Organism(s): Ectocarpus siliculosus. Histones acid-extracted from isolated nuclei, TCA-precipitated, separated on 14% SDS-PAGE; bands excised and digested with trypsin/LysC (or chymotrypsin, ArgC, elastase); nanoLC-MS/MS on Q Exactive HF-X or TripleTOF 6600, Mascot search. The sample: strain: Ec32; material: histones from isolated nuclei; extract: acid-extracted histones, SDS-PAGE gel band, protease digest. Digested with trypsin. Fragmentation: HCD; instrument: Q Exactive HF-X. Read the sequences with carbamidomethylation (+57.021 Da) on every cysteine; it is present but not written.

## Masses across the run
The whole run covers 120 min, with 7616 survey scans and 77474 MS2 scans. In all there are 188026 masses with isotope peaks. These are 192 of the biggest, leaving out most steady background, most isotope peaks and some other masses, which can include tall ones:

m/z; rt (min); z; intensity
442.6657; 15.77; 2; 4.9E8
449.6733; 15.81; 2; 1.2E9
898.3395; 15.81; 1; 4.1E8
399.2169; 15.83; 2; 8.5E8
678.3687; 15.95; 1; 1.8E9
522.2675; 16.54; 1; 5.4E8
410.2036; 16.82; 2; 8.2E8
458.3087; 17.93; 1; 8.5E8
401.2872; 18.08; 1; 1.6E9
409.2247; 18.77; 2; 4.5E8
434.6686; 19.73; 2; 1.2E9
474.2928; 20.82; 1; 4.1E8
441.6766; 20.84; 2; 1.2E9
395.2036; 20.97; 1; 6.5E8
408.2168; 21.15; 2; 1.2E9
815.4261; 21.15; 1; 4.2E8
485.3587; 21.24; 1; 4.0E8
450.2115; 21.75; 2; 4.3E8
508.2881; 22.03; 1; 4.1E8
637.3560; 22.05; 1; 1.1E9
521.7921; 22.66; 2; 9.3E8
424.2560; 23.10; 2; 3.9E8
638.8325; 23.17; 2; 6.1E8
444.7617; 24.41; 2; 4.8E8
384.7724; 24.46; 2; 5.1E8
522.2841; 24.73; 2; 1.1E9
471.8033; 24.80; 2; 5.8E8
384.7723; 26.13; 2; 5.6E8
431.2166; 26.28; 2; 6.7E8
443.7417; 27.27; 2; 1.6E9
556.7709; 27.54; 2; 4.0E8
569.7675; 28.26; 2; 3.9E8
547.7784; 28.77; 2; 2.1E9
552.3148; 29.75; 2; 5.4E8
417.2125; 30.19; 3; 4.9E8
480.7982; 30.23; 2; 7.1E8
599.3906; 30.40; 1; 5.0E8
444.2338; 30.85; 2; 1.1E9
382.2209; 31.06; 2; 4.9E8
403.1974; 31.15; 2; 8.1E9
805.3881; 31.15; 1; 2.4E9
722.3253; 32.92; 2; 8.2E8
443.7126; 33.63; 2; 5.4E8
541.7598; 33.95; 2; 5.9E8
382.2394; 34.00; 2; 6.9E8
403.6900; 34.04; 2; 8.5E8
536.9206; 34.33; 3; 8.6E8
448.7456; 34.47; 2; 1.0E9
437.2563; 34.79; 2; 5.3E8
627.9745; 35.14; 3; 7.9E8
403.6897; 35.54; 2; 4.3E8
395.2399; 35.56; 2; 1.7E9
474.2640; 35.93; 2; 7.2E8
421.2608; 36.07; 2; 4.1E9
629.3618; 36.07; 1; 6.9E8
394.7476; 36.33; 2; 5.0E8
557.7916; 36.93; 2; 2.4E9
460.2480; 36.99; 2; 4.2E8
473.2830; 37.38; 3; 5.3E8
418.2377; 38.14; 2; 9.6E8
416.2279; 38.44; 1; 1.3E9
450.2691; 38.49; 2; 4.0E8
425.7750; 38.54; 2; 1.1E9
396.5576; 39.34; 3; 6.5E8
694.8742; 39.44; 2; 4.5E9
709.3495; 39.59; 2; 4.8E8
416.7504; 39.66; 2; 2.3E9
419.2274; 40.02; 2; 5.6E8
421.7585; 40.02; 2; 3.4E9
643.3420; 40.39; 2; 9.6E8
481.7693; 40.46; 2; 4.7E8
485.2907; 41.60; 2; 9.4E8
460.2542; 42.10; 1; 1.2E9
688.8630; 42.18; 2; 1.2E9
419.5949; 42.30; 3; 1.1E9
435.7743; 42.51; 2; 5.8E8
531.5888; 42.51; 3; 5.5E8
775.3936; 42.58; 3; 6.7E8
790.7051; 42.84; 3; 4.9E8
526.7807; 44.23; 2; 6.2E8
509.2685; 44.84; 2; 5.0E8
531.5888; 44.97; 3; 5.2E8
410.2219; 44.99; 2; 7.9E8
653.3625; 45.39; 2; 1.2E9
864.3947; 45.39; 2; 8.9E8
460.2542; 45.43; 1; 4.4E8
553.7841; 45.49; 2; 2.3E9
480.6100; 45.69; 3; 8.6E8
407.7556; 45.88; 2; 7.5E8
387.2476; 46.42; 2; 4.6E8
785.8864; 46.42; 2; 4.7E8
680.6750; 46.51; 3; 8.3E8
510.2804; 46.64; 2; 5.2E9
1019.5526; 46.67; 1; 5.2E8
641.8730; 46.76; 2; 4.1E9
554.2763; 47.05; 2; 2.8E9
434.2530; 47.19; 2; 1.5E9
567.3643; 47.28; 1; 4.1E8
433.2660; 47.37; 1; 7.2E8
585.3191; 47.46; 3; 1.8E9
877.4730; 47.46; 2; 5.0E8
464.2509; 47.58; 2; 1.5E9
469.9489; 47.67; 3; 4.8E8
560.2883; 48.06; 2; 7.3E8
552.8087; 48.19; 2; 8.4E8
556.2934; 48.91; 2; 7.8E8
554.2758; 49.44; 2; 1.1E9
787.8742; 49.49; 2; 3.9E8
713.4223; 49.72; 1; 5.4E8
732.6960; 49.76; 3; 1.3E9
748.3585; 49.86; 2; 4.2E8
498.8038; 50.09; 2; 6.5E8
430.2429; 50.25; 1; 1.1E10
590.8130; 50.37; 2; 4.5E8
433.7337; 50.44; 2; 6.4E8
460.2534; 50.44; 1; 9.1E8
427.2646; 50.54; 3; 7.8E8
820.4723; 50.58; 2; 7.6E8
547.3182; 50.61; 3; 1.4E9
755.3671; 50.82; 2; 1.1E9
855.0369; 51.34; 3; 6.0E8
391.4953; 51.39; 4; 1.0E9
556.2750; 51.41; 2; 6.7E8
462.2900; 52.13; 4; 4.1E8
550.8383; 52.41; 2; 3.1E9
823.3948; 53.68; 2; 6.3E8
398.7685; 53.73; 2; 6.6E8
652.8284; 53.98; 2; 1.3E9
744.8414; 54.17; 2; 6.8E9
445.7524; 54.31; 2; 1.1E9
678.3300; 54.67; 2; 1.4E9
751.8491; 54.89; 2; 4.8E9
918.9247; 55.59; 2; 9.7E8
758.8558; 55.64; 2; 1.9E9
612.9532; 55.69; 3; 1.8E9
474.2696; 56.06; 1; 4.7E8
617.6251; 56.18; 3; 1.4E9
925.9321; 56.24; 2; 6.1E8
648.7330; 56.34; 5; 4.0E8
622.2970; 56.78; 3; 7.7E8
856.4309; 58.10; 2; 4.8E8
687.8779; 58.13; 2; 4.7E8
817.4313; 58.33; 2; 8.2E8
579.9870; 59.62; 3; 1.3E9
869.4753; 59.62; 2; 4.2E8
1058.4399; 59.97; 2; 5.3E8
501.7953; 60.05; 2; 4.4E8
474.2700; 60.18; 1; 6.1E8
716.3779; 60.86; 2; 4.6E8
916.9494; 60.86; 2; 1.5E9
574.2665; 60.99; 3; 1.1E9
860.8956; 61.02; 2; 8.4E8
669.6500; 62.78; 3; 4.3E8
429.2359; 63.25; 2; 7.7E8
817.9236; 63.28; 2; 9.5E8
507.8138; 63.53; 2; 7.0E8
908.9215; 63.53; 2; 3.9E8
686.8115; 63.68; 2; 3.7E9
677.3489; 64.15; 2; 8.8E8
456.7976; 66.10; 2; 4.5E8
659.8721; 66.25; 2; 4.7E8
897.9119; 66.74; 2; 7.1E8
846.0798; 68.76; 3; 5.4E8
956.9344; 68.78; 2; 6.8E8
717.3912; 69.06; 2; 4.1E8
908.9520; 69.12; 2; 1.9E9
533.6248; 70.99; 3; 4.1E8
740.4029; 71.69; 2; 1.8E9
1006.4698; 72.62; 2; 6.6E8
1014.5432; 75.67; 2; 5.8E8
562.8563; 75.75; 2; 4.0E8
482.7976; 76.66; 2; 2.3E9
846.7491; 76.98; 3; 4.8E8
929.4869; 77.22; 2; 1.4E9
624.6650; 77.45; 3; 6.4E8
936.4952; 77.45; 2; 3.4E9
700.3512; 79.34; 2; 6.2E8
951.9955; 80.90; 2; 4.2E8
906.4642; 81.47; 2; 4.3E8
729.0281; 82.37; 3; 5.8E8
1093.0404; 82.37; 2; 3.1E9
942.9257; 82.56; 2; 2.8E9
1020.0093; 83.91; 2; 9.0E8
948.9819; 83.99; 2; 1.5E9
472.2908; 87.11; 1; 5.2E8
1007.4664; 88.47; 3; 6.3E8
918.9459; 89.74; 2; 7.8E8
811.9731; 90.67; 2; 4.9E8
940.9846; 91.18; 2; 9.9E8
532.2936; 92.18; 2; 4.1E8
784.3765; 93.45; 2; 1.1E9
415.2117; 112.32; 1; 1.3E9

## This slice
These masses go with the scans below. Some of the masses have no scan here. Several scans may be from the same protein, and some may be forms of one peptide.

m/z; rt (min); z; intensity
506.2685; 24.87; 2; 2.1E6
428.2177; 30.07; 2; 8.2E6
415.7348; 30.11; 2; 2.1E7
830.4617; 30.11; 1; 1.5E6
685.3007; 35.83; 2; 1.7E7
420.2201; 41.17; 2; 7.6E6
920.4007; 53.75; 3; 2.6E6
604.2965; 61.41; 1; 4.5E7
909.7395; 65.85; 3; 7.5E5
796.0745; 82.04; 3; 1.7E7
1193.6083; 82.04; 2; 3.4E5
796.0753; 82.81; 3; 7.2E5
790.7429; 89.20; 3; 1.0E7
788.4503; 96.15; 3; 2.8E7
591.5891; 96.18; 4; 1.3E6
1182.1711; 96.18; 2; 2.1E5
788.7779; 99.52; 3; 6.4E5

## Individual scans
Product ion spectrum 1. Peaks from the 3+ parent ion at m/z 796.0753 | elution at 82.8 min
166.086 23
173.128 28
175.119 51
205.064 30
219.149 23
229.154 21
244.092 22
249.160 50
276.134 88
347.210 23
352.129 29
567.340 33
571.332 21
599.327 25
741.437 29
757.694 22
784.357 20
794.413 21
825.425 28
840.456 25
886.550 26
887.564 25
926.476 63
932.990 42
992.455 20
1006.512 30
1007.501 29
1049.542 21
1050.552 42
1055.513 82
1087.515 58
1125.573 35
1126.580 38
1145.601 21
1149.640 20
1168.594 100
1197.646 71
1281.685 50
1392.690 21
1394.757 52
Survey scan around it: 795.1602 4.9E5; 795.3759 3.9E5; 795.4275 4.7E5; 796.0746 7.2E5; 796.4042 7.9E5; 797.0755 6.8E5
Best hit: AGFVM(+15.99)GEGAGVLILETEEHALAR
Assignment confidence: firm, 99%
Source protein: Nodulation protein E (KAS, D8LRQ2)
Assignments:
175.12	y(1)
567.34	y(5)
825.43	y(7)
926.48	y(8)
1055.51	y(9)
1168.59	y(10)
1281.69	y(11)
1394.76	y(12)
932.99	y(18) 2+
1006.51	y(19) 2+
276.13	b(3)
992.46	b(11)
1087.52	b(12)-H2O
205.06	M(+15.99)G internal
244.09	GEG internal

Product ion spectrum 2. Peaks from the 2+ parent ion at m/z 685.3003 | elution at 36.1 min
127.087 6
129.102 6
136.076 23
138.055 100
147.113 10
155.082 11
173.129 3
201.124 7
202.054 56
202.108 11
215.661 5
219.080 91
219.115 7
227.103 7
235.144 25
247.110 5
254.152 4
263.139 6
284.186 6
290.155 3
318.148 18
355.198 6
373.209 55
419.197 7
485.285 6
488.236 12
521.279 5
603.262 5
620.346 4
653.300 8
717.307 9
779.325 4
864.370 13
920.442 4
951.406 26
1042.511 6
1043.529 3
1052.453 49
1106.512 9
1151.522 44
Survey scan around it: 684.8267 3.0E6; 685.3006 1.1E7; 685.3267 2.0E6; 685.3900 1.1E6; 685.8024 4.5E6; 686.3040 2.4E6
Best hit: AM(+15.99)VTSFNDDPEK
Assignment confidence: firm, 99%
Source protein: Nodulation protein E (KAS, D8LRQ2)
Assignments:
147.11	y(1)
373.21	y(3)
488.24	y(4)
603.26	y(5)
717.31	y(6)
864.37	y(7)
951.41	y(8)
1052.45	y(9)
1151.52	y(10)
219.08	b(2)
318.15	b(3)
419.20	b(4)
653.30	b(6)
129.10	y(1)-H2O
355.20	y(3)-H2O
155.08	b(2)-CH4SO
254.15	b(3)-CH4SO
290.16	a(3)
173.13	VT-CO internal
201.12	VT internal
219.12	M(+15.99)V-CO internal
227.10	PE internal
247.11	M(+15.99)V internal

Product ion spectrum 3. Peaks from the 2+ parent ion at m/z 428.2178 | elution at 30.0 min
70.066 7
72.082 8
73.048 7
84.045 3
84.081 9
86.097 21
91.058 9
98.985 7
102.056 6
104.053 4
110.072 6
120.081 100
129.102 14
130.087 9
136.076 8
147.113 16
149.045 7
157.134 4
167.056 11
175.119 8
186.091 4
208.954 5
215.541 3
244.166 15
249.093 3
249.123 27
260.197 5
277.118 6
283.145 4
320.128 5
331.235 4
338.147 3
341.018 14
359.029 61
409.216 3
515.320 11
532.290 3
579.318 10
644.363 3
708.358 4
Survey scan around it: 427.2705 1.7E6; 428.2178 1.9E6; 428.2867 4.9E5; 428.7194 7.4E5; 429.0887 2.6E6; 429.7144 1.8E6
Best hit: FETM(+15.99)AIK
Assignment confidence: firm, 99%
Source protein: Nodulation protein E (KAS, D8LRQ2)
Assignments:
147.11	y(1)
260.20	y(2)
331.24	y(3)
579.32	y(5)
708.36	y(6)
277.12	b(2)
129.10	y(1)-H2O
130.09	y(1)-NH3
515.32	y(5)-CH4SO
644.36	y(6)-CH4SO
249.12	a(2)
249.09	TM(+15.99) internal
320.13	TM(+15.99)A internal
84.05	imm E-H2O
84.08	imm K-NH3
86.10	imm L/I
102.06	imm E
104.05	imm M
120.08	imm F

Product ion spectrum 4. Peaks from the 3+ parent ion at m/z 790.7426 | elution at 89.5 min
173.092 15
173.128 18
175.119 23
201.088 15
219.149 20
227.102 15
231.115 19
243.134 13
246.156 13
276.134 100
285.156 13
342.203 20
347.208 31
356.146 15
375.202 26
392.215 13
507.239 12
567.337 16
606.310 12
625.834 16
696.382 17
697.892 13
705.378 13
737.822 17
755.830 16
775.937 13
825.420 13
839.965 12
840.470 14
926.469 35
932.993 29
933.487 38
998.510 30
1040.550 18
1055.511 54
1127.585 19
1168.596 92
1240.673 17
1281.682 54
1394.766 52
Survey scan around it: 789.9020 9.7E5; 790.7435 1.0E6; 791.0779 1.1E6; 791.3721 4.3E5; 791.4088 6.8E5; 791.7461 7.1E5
Against scan 1, this peptide measures about 16.00 Da lighter. Recurring here: that scan's y(5), y(7), y(8), y(9), y(10), y(11), y(12) and y(18) 2+. Moved by the same mass, divided by the ion's charge: that scan's y(19) 2+ to 998.51.
Best hit: AGFVMGEGAGVLILETEEHALAR
Assignment confidence: firm, 99%
Source protein: Nodulation protein E (KAS, D8LRQ2)
Assignments:
175.12	y(1)
246.16	y(2)
567.34	y(5)
696.38	y(6)
825.42	y(7)
926.47	y(8)
1055.51	y(9)
1168.60	y(10)
1281.68	y(11)
1394.77	y(12)
697.89	y(12) 2+
775.94	y(14) 2+
839.97	y(16) 2+
932.99	y(18) 2+
998.51	y(19) 2+
276.13	b(3)
375.20	b(4)
347.21	a(4)
231.12	VM internal
243.13	LE internal
285.16	GAGV internal
840.47	y(16) 2+ isotope
933.49	y(18) 2+ isotope

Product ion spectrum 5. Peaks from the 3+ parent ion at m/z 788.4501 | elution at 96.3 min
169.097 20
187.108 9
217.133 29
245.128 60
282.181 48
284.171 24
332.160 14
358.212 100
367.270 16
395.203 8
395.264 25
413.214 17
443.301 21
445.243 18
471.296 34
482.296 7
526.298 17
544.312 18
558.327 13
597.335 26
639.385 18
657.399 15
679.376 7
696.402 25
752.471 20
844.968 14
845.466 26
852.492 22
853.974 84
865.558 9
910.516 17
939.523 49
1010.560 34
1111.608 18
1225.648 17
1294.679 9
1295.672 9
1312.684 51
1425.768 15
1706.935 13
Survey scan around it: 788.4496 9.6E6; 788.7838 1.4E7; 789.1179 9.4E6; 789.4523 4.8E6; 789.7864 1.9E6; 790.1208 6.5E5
Best hit: VSPFLIPALISNTASGVVAIEHK
Assignment confidence: firm, 99%
Source protein: Nodulation protein E (KAS, D8LRQ2)
Assignments:
284.17	y(2)
413.21	y(3)
526.30	y(4)
597.34	y(5)
696.40	y(6)
852.49	y(8)
939.52	y(9)
1010.56	y(10)
1111.61	y(11)
1225.65	y(12)
1312.68	y(13)
1425.77	y(14)
1706.94	y(17)
853.97	y(17) 2+
910.52	y(18) 2+
187.11	b(2)
544.31	b(5)
657.40	b(6)
395.20	y(3)-H2O
679.38	y(6)-NH3
1294.68	y(13)-H2O
844.97	y(17)-H2O 2+
845.47	y(17)-NH3 2+
169.10	b(2)-H2O
639.39	b(6)-H2O
217.13	PF-CO internal
245.13	PF internal
282.18	IPA internal
332.16	SPF internal
358.21	PFL internal
395.26	LIPA internal
445.24	SPFL internal
471.30	PFLI internal
482.30	PALIS internal
1295.67	y(13)-H2O isotope

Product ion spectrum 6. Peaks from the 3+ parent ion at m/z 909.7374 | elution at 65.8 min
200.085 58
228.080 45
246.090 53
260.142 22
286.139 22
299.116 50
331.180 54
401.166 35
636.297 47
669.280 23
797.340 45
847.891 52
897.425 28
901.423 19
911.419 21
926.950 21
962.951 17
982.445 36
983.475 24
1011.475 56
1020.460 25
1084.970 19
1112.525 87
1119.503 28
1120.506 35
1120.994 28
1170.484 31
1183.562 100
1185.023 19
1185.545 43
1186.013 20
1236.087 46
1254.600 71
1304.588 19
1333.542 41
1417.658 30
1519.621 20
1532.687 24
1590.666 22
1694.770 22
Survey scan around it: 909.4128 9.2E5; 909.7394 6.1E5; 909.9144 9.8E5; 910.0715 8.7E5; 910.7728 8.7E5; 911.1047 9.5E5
Best hit: MGGIEAEDMVGGYINAHGTSTPYNDK
Assignment confidence: firm, 99%
Source protein: Nodulation protein E (KAS, D8LRQ2)
Assignments:
636.30	y(5)
982.45	y(9)
1119.50	y(10)
1304.59	y(12)
1417.66	y(13)
1694.77	y(16)
847.89	y(16) 2+
897.43	y(17) 2+
962.95	y(18) 2+
1020.46	y(19) 2+
1084.97	y(20) 2+
1120.51	y(21) 2+
1185.02	y(22) 2+
246.09	b(3)
228.08	b(3)-H2O
1590.67	b(16)-H2O
286.14	STP internal

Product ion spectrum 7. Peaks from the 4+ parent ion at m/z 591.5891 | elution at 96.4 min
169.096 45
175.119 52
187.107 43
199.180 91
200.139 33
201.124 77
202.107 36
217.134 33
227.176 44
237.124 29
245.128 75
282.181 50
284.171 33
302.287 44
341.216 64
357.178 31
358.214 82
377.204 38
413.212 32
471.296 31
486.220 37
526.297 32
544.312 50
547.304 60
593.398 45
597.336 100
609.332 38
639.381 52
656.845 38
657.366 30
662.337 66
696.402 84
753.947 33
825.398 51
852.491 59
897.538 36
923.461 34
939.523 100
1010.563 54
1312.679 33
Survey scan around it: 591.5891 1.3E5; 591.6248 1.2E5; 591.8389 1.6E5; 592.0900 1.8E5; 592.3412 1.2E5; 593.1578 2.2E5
Same neutral mass as scan 5, in a different charge state and at about the same time. Shared peaks include that scan's y(3), y(4), y(5), y(6), y(8), y(9), y(10) and y(13).
Best hit: VSPFLIPALISNTASGVVAIEHK
Assignment confidence: firm, 99%
Source protein: Nodulation protein E (KAS, D8LRQ2)
Assignments:
284.17	y(2)
413.21	y(3)
526.30	y(4)
597.34	y(5)
696.40	y(6)
852.49	y(8)
939.52	y(9)
1010.56	y(10)
1312.68	y(13)
656.85	y(13) 2+
187.11	b(2)
544.31	b(5)
547.30	y(11)-H2O 2+
169.10	b(2)-H2O
639.38	b(6)-H2O
199.18	LI-CO internal
201.12	IS internal
217.13	PF-CO internal
227.18	LI internal
245.13	PF internal
282.18	IPA internal
358.21	PFL internal
471.30	PFLI internal

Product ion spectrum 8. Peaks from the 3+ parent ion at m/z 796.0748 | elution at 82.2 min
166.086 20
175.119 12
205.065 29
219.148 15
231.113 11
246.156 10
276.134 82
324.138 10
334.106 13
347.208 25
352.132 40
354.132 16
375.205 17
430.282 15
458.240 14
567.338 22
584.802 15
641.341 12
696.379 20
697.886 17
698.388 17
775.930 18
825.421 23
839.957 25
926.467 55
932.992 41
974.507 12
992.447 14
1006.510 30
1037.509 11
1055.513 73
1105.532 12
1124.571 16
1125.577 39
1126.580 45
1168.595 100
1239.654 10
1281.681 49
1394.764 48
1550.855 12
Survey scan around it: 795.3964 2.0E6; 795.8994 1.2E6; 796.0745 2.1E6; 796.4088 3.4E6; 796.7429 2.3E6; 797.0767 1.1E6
Same precursor as scan 1. Recurring here: scan 1's y(7), y(8), y(9), y(10), y(11), y(12), y(18) 2+ and y(19) 2+.
Best hit: AGFVM(+15.99)GEGAGVLILETEEHALAR
Assignment confidence: firm, 99%
Source protein: Nodulation protein E (KAS, D8LRQ2)
Assignments:
175.12	y(1)
246.16	y(2)
567.34	y(5)
696.38	y(6)
825.42	y(7)
926.47	y(8)
1055.51	y(9)
1168.60	y(10)
584.80	y(10) 2+
1281.68	y(11)
641.34	y(11) 2+
1394.76	y(12)
697.89	y(12) 2+
1550.86	y(14)
775.93	y(14) 2+
839.96	y(16) 2+
932.99	y(18) 2+
1006.51	y(19) 2+
276.13	b(3)
375.21	b(4)
992.45	b(11)
1105.53	b(12)
1037.51	y(9)-H2O
974.51	y(19)-CH4SO 2+
458.24	b(5)-CH4SO
347.21	a(4)
205.07	M(+15.99)G internal
334.11	M(+15.99)GE internal
698.39	y(12) 2+ isotope

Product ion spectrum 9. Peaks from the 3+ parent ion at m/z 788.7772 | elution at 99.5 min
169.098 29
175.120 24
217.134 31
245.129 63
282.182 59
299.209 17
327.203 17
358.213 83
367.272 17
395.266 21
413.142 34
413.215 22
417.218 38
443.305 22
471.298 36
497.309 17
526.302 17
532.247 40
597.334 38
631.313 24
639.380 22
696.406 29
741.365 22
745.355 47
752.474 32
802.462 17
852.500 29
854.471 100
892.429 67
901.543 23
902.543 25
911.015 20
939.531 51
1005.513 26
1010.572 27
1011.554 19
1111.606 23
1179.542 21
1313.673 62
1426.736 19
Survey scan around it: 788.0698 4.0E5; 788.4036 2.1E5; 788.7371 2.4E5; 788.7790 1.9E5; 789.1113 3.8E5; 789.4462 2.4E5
Compared with scan 5, the neutral mass is about 0.98 Da heavier. The peaks in common include scan 5's y(3), y(4), y(5), y(6), y(8), y(9), y(10) and y(11). Shifted by that mass, divided by the ion's charge: scan 5's y(13) to 1313.67, y(14) to 1426.74, y(17) 2+ to 854.47, y(18) 2+ to 911.02.
Best hit: VSPFLIPALISN(+0.98)TASGVVAIEHK
Assignment confidence: good, 95%
Source protein: Nodulation protein E (KAS, D8LRQ2)
Assignments:
413.22	y(3)
526.30	y(4)
597.33	y(5)
696.41	y(6)
852.50	y(8)
939.53	y(9)
1010.57	y(10)
1111.61	y(11)
1313.67	y(13)
1426.74	y(14)
854.47	y(17) 2+
911.02	y(18) 2+
169.10	b(2)-H2O
639.38	b(6)-H2O
282.18	IPA internal
327.20	GVVA internal
358.21	PFL internal
395.27	LIPA internal
471.30	PFLI internal

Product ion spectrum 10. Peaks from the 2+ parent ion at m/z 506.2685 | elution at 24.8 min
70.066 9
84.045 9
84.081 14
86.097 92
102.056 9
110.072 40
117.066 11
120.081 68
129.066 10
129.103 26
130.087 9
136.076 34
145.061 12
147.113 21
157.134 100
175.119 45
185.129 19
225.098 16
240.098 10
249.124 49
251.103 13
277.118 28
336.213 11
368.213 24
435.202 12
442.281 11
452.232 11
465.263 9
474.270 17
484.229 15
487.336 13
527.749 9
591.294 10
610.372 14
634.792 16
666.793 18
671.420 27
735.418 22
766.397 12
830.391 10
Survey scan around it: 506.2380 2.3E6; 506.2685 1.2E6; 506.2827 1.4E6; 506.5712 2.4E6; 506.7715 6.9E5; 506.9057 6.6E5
Relative to scan 3, this peptide measures about 156.10 Da heavier. Shared peaks include that scan's b(2). Shifted by that mass: that scan's y(3) to 487.34 (y(4) here), y(5) to 735.42 (y(6) here).
Best hit: FETM(+15.99)AIKR
Assignment confidence: good, 90%
Source protein: Nodulation protein E (KAS, D8LRQ2)
Assignments:
175.12	y(1)
487.34	y(4)
735.42	y(6)
368.21	y(6) 2+
277.12	b(2)
671.42	y(6)-CH4SO
336.21	y(6)-CH4SO 2+
249.12	a(2)
474.27	precursor-CH4SO 2+
84.05	imm E-H2O
84.08	imm K-NH3
86.10	imm L/I
102.06	imm E
120.08	imm F

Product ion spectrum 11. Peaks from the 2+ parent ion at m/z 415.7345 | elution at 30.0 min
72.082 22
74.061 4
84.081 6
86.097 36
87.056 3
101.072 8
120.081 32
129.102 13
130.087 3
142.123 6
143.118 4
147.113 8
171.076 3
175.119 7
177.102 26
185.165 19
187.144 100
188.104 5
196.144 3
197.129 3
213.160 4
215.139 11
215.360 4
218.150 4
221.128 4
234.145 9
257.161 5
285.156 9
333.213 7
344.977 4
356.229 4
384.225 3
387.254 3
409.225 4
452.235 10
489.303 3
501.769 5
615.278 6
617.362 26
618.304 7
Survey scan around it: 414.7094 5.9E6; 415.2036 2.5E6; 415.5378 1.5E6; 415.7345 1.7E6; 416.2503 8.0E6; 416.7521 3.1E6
Best hit: VLGEDVAK
Assignment confidence: good, 90%
Source protein: Nodulation protein E (KAS, D8LRQ2)
Assignments:
147.11	y(1)
218.15	y(2)
618.30	y(6)
213.16	b(2)
129.10	y(1)-H2O
130.09	y(1)-NH3
185.17	a(2)
72.08	imm V
84.08	imm K-NH3
86.10	imm L/I

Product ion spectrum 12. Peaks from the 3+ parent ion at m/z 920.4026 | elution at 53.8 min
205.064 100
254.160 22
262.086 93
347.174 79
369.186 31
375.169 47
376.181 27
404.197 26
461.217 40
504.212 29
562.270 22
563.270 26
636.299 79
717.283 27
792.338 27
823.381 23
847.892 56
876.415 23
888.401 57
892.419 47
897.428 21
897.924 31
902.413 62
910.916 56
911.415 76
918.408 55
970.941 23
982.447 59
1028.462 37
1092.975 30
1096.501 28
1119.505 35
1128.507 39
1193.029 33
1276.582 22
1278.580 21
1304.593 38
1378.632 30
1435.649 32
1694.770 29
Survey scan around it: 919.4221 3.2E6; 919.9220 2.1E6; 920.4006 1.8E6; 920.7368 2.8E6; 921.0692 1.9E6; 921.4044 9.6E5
Compared with scan 6, this peptide measures about 32.00 Da heavier. Shared peaks include scan 6's y(5), y(9), y(10), y(12), y(16), y(16) 2+ and y(17) 2+.
Best hit: M(+15.99)GGIEAEDM(+15.99)VGGYINAHGTSTPYNDK
Assignment confidence: firm, 99%
Source protein: Nodulation protein E (KAS, D8LRQ2)
Assignments:
376.18	y(3)
636.30	y(5)
982.45	y(9)
1119.51	y(10)
1304.59	y(12)
1694.77	y(16)
847.89	y(16) 2+
897.43	y(17) 2+
970.94	y(18) 2+
1028.46	y(19) 2+
1092.98	y(20) 2+
1128.51	y(21) 2+
1193.03	y(22) 2+
205.06	b(2)
262.09	b(3)
375.17	b(4)
504.21	b(5)
1096.50	y(21)-CH4SO 2+
347.17	a(4)
897.92	y(17) 2+ isotope

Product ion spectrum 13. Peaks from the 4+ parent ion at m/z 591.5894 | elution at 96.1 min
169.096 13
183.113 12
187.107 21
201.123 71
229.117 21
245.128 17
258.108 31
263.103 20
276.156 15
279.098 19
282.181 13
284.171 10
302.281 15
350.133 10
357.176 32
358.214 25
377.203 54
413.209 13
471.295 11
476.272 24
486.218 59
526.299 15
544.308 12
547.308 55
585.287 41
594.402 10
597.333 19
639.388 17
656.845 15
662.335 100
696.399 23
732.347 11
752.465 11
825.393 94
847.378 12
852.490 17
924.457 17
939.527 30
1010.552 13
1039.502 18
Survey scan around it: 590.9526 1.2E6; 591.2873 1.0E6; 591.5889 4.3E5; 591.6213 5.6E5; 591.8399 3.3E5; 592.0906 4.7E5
Same neutral mass as scan 5, in a different charge state and at about the same time. The peaks in common include that scan's y(2), y(3), y(4), y(5), y(6), y(8), y(9) and y(10).
Best hit: VSPFLIPALISNTASGVVAIEHK
Assignment confidence: firm, 99%
Source protein: Nodulation protein E (KAS, D8LRQ2)
Assignments:
284.17	y(2)
413.21	y(3)
526.30	y(4)
597.33	y(5)
696.40	y(6)
852.49	y(8)
939.53	y(9)
1010.55	y(10)
656.85	y(13) 2+
187.11	b(2)
544.31	b(5)
547.31	y(11)-H2O 2+
169.10	b(2)-H2O
639.39	b(6)-H2O
282.18	IPA internal
358.21	PFL internal
471.30	PFLI internal

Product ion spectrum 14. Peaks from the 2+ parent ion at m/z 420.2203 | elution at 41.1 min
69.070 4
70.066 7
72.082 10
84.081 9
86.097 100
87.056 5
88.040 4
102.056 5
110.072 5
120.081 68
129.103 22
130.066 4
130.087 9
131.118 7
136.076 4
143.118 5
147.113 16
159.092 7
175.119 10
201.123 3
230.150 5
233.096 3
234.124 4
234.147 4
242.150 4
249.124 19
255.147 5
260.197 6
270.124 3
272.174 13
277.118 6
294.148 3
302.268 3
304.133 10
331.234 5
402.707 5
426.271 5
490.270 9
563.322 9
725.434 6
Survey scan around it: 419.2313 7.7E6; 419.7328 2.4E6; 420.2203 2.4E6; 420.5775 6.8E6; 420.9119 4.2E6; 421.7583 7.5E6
Relative to scan 3, the neutral mass is about 16.00 Da lighter. Recurring here: that scan's b(2), y(1), y(2) and y(3). Moved by the same mass: scan 3's y(5) to 563.32.
Best hit: FETMAIK
Assignment confidence: good, 90%
Source protein: Nodulation protein E (KAS, D8LRQ2)
Assignments:
147.11	y(1)
260.20	y(2)
331.23	y(3)
563.32	y(5)
277.12	b(2)
129.10	y(1)-H2O
130.09	y(1)-NH3
249.12	a(2)
233.10	TM internal
304.13	TMA internal
84.08	imm K-NH3
86.10	imm L/I
102.06	imm E
120.08	imm F

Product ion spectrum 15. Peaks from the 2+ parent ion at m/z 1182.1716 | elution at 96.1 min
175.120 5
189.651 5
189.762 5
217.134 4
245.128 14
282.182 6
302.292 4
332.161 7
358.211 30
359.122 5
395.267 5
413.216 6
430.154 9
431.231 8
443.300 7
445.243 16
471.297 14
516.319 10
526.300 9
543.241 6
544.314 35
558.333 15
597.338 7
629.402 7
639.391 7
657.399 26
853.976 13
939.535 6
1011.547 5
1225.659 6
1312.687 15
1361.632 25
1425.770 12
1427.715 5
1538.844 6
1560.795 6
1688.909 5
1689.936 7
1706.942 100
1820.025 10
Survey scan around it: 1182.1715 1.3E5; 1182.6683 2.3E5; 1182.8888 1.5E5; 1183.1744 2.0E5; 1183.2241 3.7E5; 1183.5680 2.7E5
Same neutral mass as scan 13, at another charge and at about the same time. Recurring here: scan 13's b(5), y(3), y(4), y(5) and y(9).
Best hit: VSPFLIPALISNTASGVVAIEHK
Assignment confidence: firm, 99%
Source protein: Nodulation protein E (KAS, D8LRQ2)
Assignments:
413.22	y(3)
526.30	y(4)
597.34	y(5)
939.54	y(9)
1225.66	y(12)
1312.69	y(13)
1425.77	y(14)
1538.84	y(15)
1706.94	y(17)
853.98	y(17) 2+
1820.03	y(18)
431.23	b(4)
544.31	b(5)
657.40	b(6)
1689.94	y(17)-NH3
639.39	b(6)-H2O
516.32	a(5)
629.40	a(6)
217.13	PF-CO internal
245.13	PF internal
282.18	IPA internal
332.16	SPF internal
358.21	PFL internal
395.27	LIPA internal
445.24	SPFL internal
471.30	PFLI internal

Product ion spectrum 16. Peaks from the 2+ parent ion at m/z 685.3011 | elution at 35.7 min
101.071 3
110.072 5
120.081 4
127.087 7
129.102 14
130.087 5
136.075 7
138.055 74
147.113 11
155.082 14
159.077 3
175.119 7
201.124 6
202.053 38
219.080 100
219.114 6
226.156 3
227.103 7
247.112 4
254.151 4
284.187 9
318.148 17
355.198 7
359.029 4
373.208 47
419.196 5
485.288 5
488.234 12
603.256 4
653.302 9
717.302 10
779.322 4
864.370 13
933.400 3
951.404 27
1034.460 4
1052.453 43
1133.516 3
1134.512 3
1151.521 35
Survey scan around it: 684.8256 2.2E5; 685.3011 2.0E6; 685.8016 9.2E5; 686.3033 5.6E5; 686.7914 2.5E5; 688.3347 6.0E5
Same precursor as scan 2 and at about the same time. Recurring here: scan 2's y(3), y(4), y(5), y(6), y(7), y(8), y(9) and y(10).
Best hit: AM(+15.99)VTSFNDDPEK
Assignment confidence: firm, 99%
Source protein: Nodulation protein E (KAS, D8LRQ2)
Assignments:
147.11	y(1)
373.21	y(3)
488.23	y(4)
603.26	y(5)
717.30	y(6)
864.37	y(7)
951.40	y(8)
1052.45	y(9)
1151.52	y(10)
219.08	b(2)
318.15	b(3)
419.20	b(4)
653.30	b(6)
129.10	y(1)-H2O
130.09	y(1)-NH3
355.20	y(3)-H2O
933.40	y(8)-H2O
1133.52	y(10)-H2O
155.08	b(2)-CH4SO
254.15	b(3)-CH4SO
201.12	VT internal
219.11	M(+15.99)V-CO internal
227.10	PE internal
247.11	M(+15.99)V internal
120.08	imm F
1134.51	y(10)-H2O isotope

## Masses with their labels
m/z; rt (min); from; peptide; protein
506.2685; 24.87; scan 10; FETM(+15.99)AIKR; KAS
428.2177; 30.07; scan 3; FETM(+15.99)AIK; KAS
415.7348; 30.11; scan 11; VLGEDVAK; KAS
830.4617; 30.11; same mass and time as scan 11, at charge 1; VLGEDVAK; KAS
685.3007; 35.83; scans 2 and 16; AM(+15.99)VTSFNDDPEK; KAS
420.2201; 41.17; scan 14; FETMAIK; KAS
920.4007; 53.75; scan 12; M(+15.99)GGIEAEDM(+15.99)VGGYINAHGTSTPYNDK; KAS
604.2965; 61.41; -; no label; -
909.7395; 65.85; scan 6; MGGIEAEDMVGGYINAHGTSTPYNDK; KAS
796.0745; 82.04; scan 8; AGFVM(+15.99)GEGAGVLILETEEHALAR; KAS
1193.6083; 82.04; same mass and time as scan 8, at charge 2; AGFVM(+15.99)GEGAGVLILETEEHALAR; KAS
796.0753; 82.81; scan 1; AGFVM(+15.99)GEGAGVLILETEEHALAR; KAS
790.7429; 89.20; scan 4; AGFVMGEGAGVLILETEEHALAR; KAS
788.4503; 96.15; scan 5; VSPFLIPALISNTASGVVAIEHK; KAS
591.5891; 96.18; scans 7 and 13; VSPFLIPALISNTASGVVAIEHK; KAS
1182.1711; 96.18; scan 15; VSPFLIPALISNTASGVVAIEHK; KAS
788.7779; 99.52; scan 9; VSPFLIPALISN(+0.98)TASGVVAIEHK; KAS

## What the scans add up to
- Scans 1, 2, 3, 4, 5, 6, 7, 8, 9, 10, 11, 12, 13, 14, 15 and 16: 7 peptides of Nodulation protein E (KAS, D8LRQ2). These scans cover residues 197-219, 275-286, 296-318 and 358-399 of its 489 residues.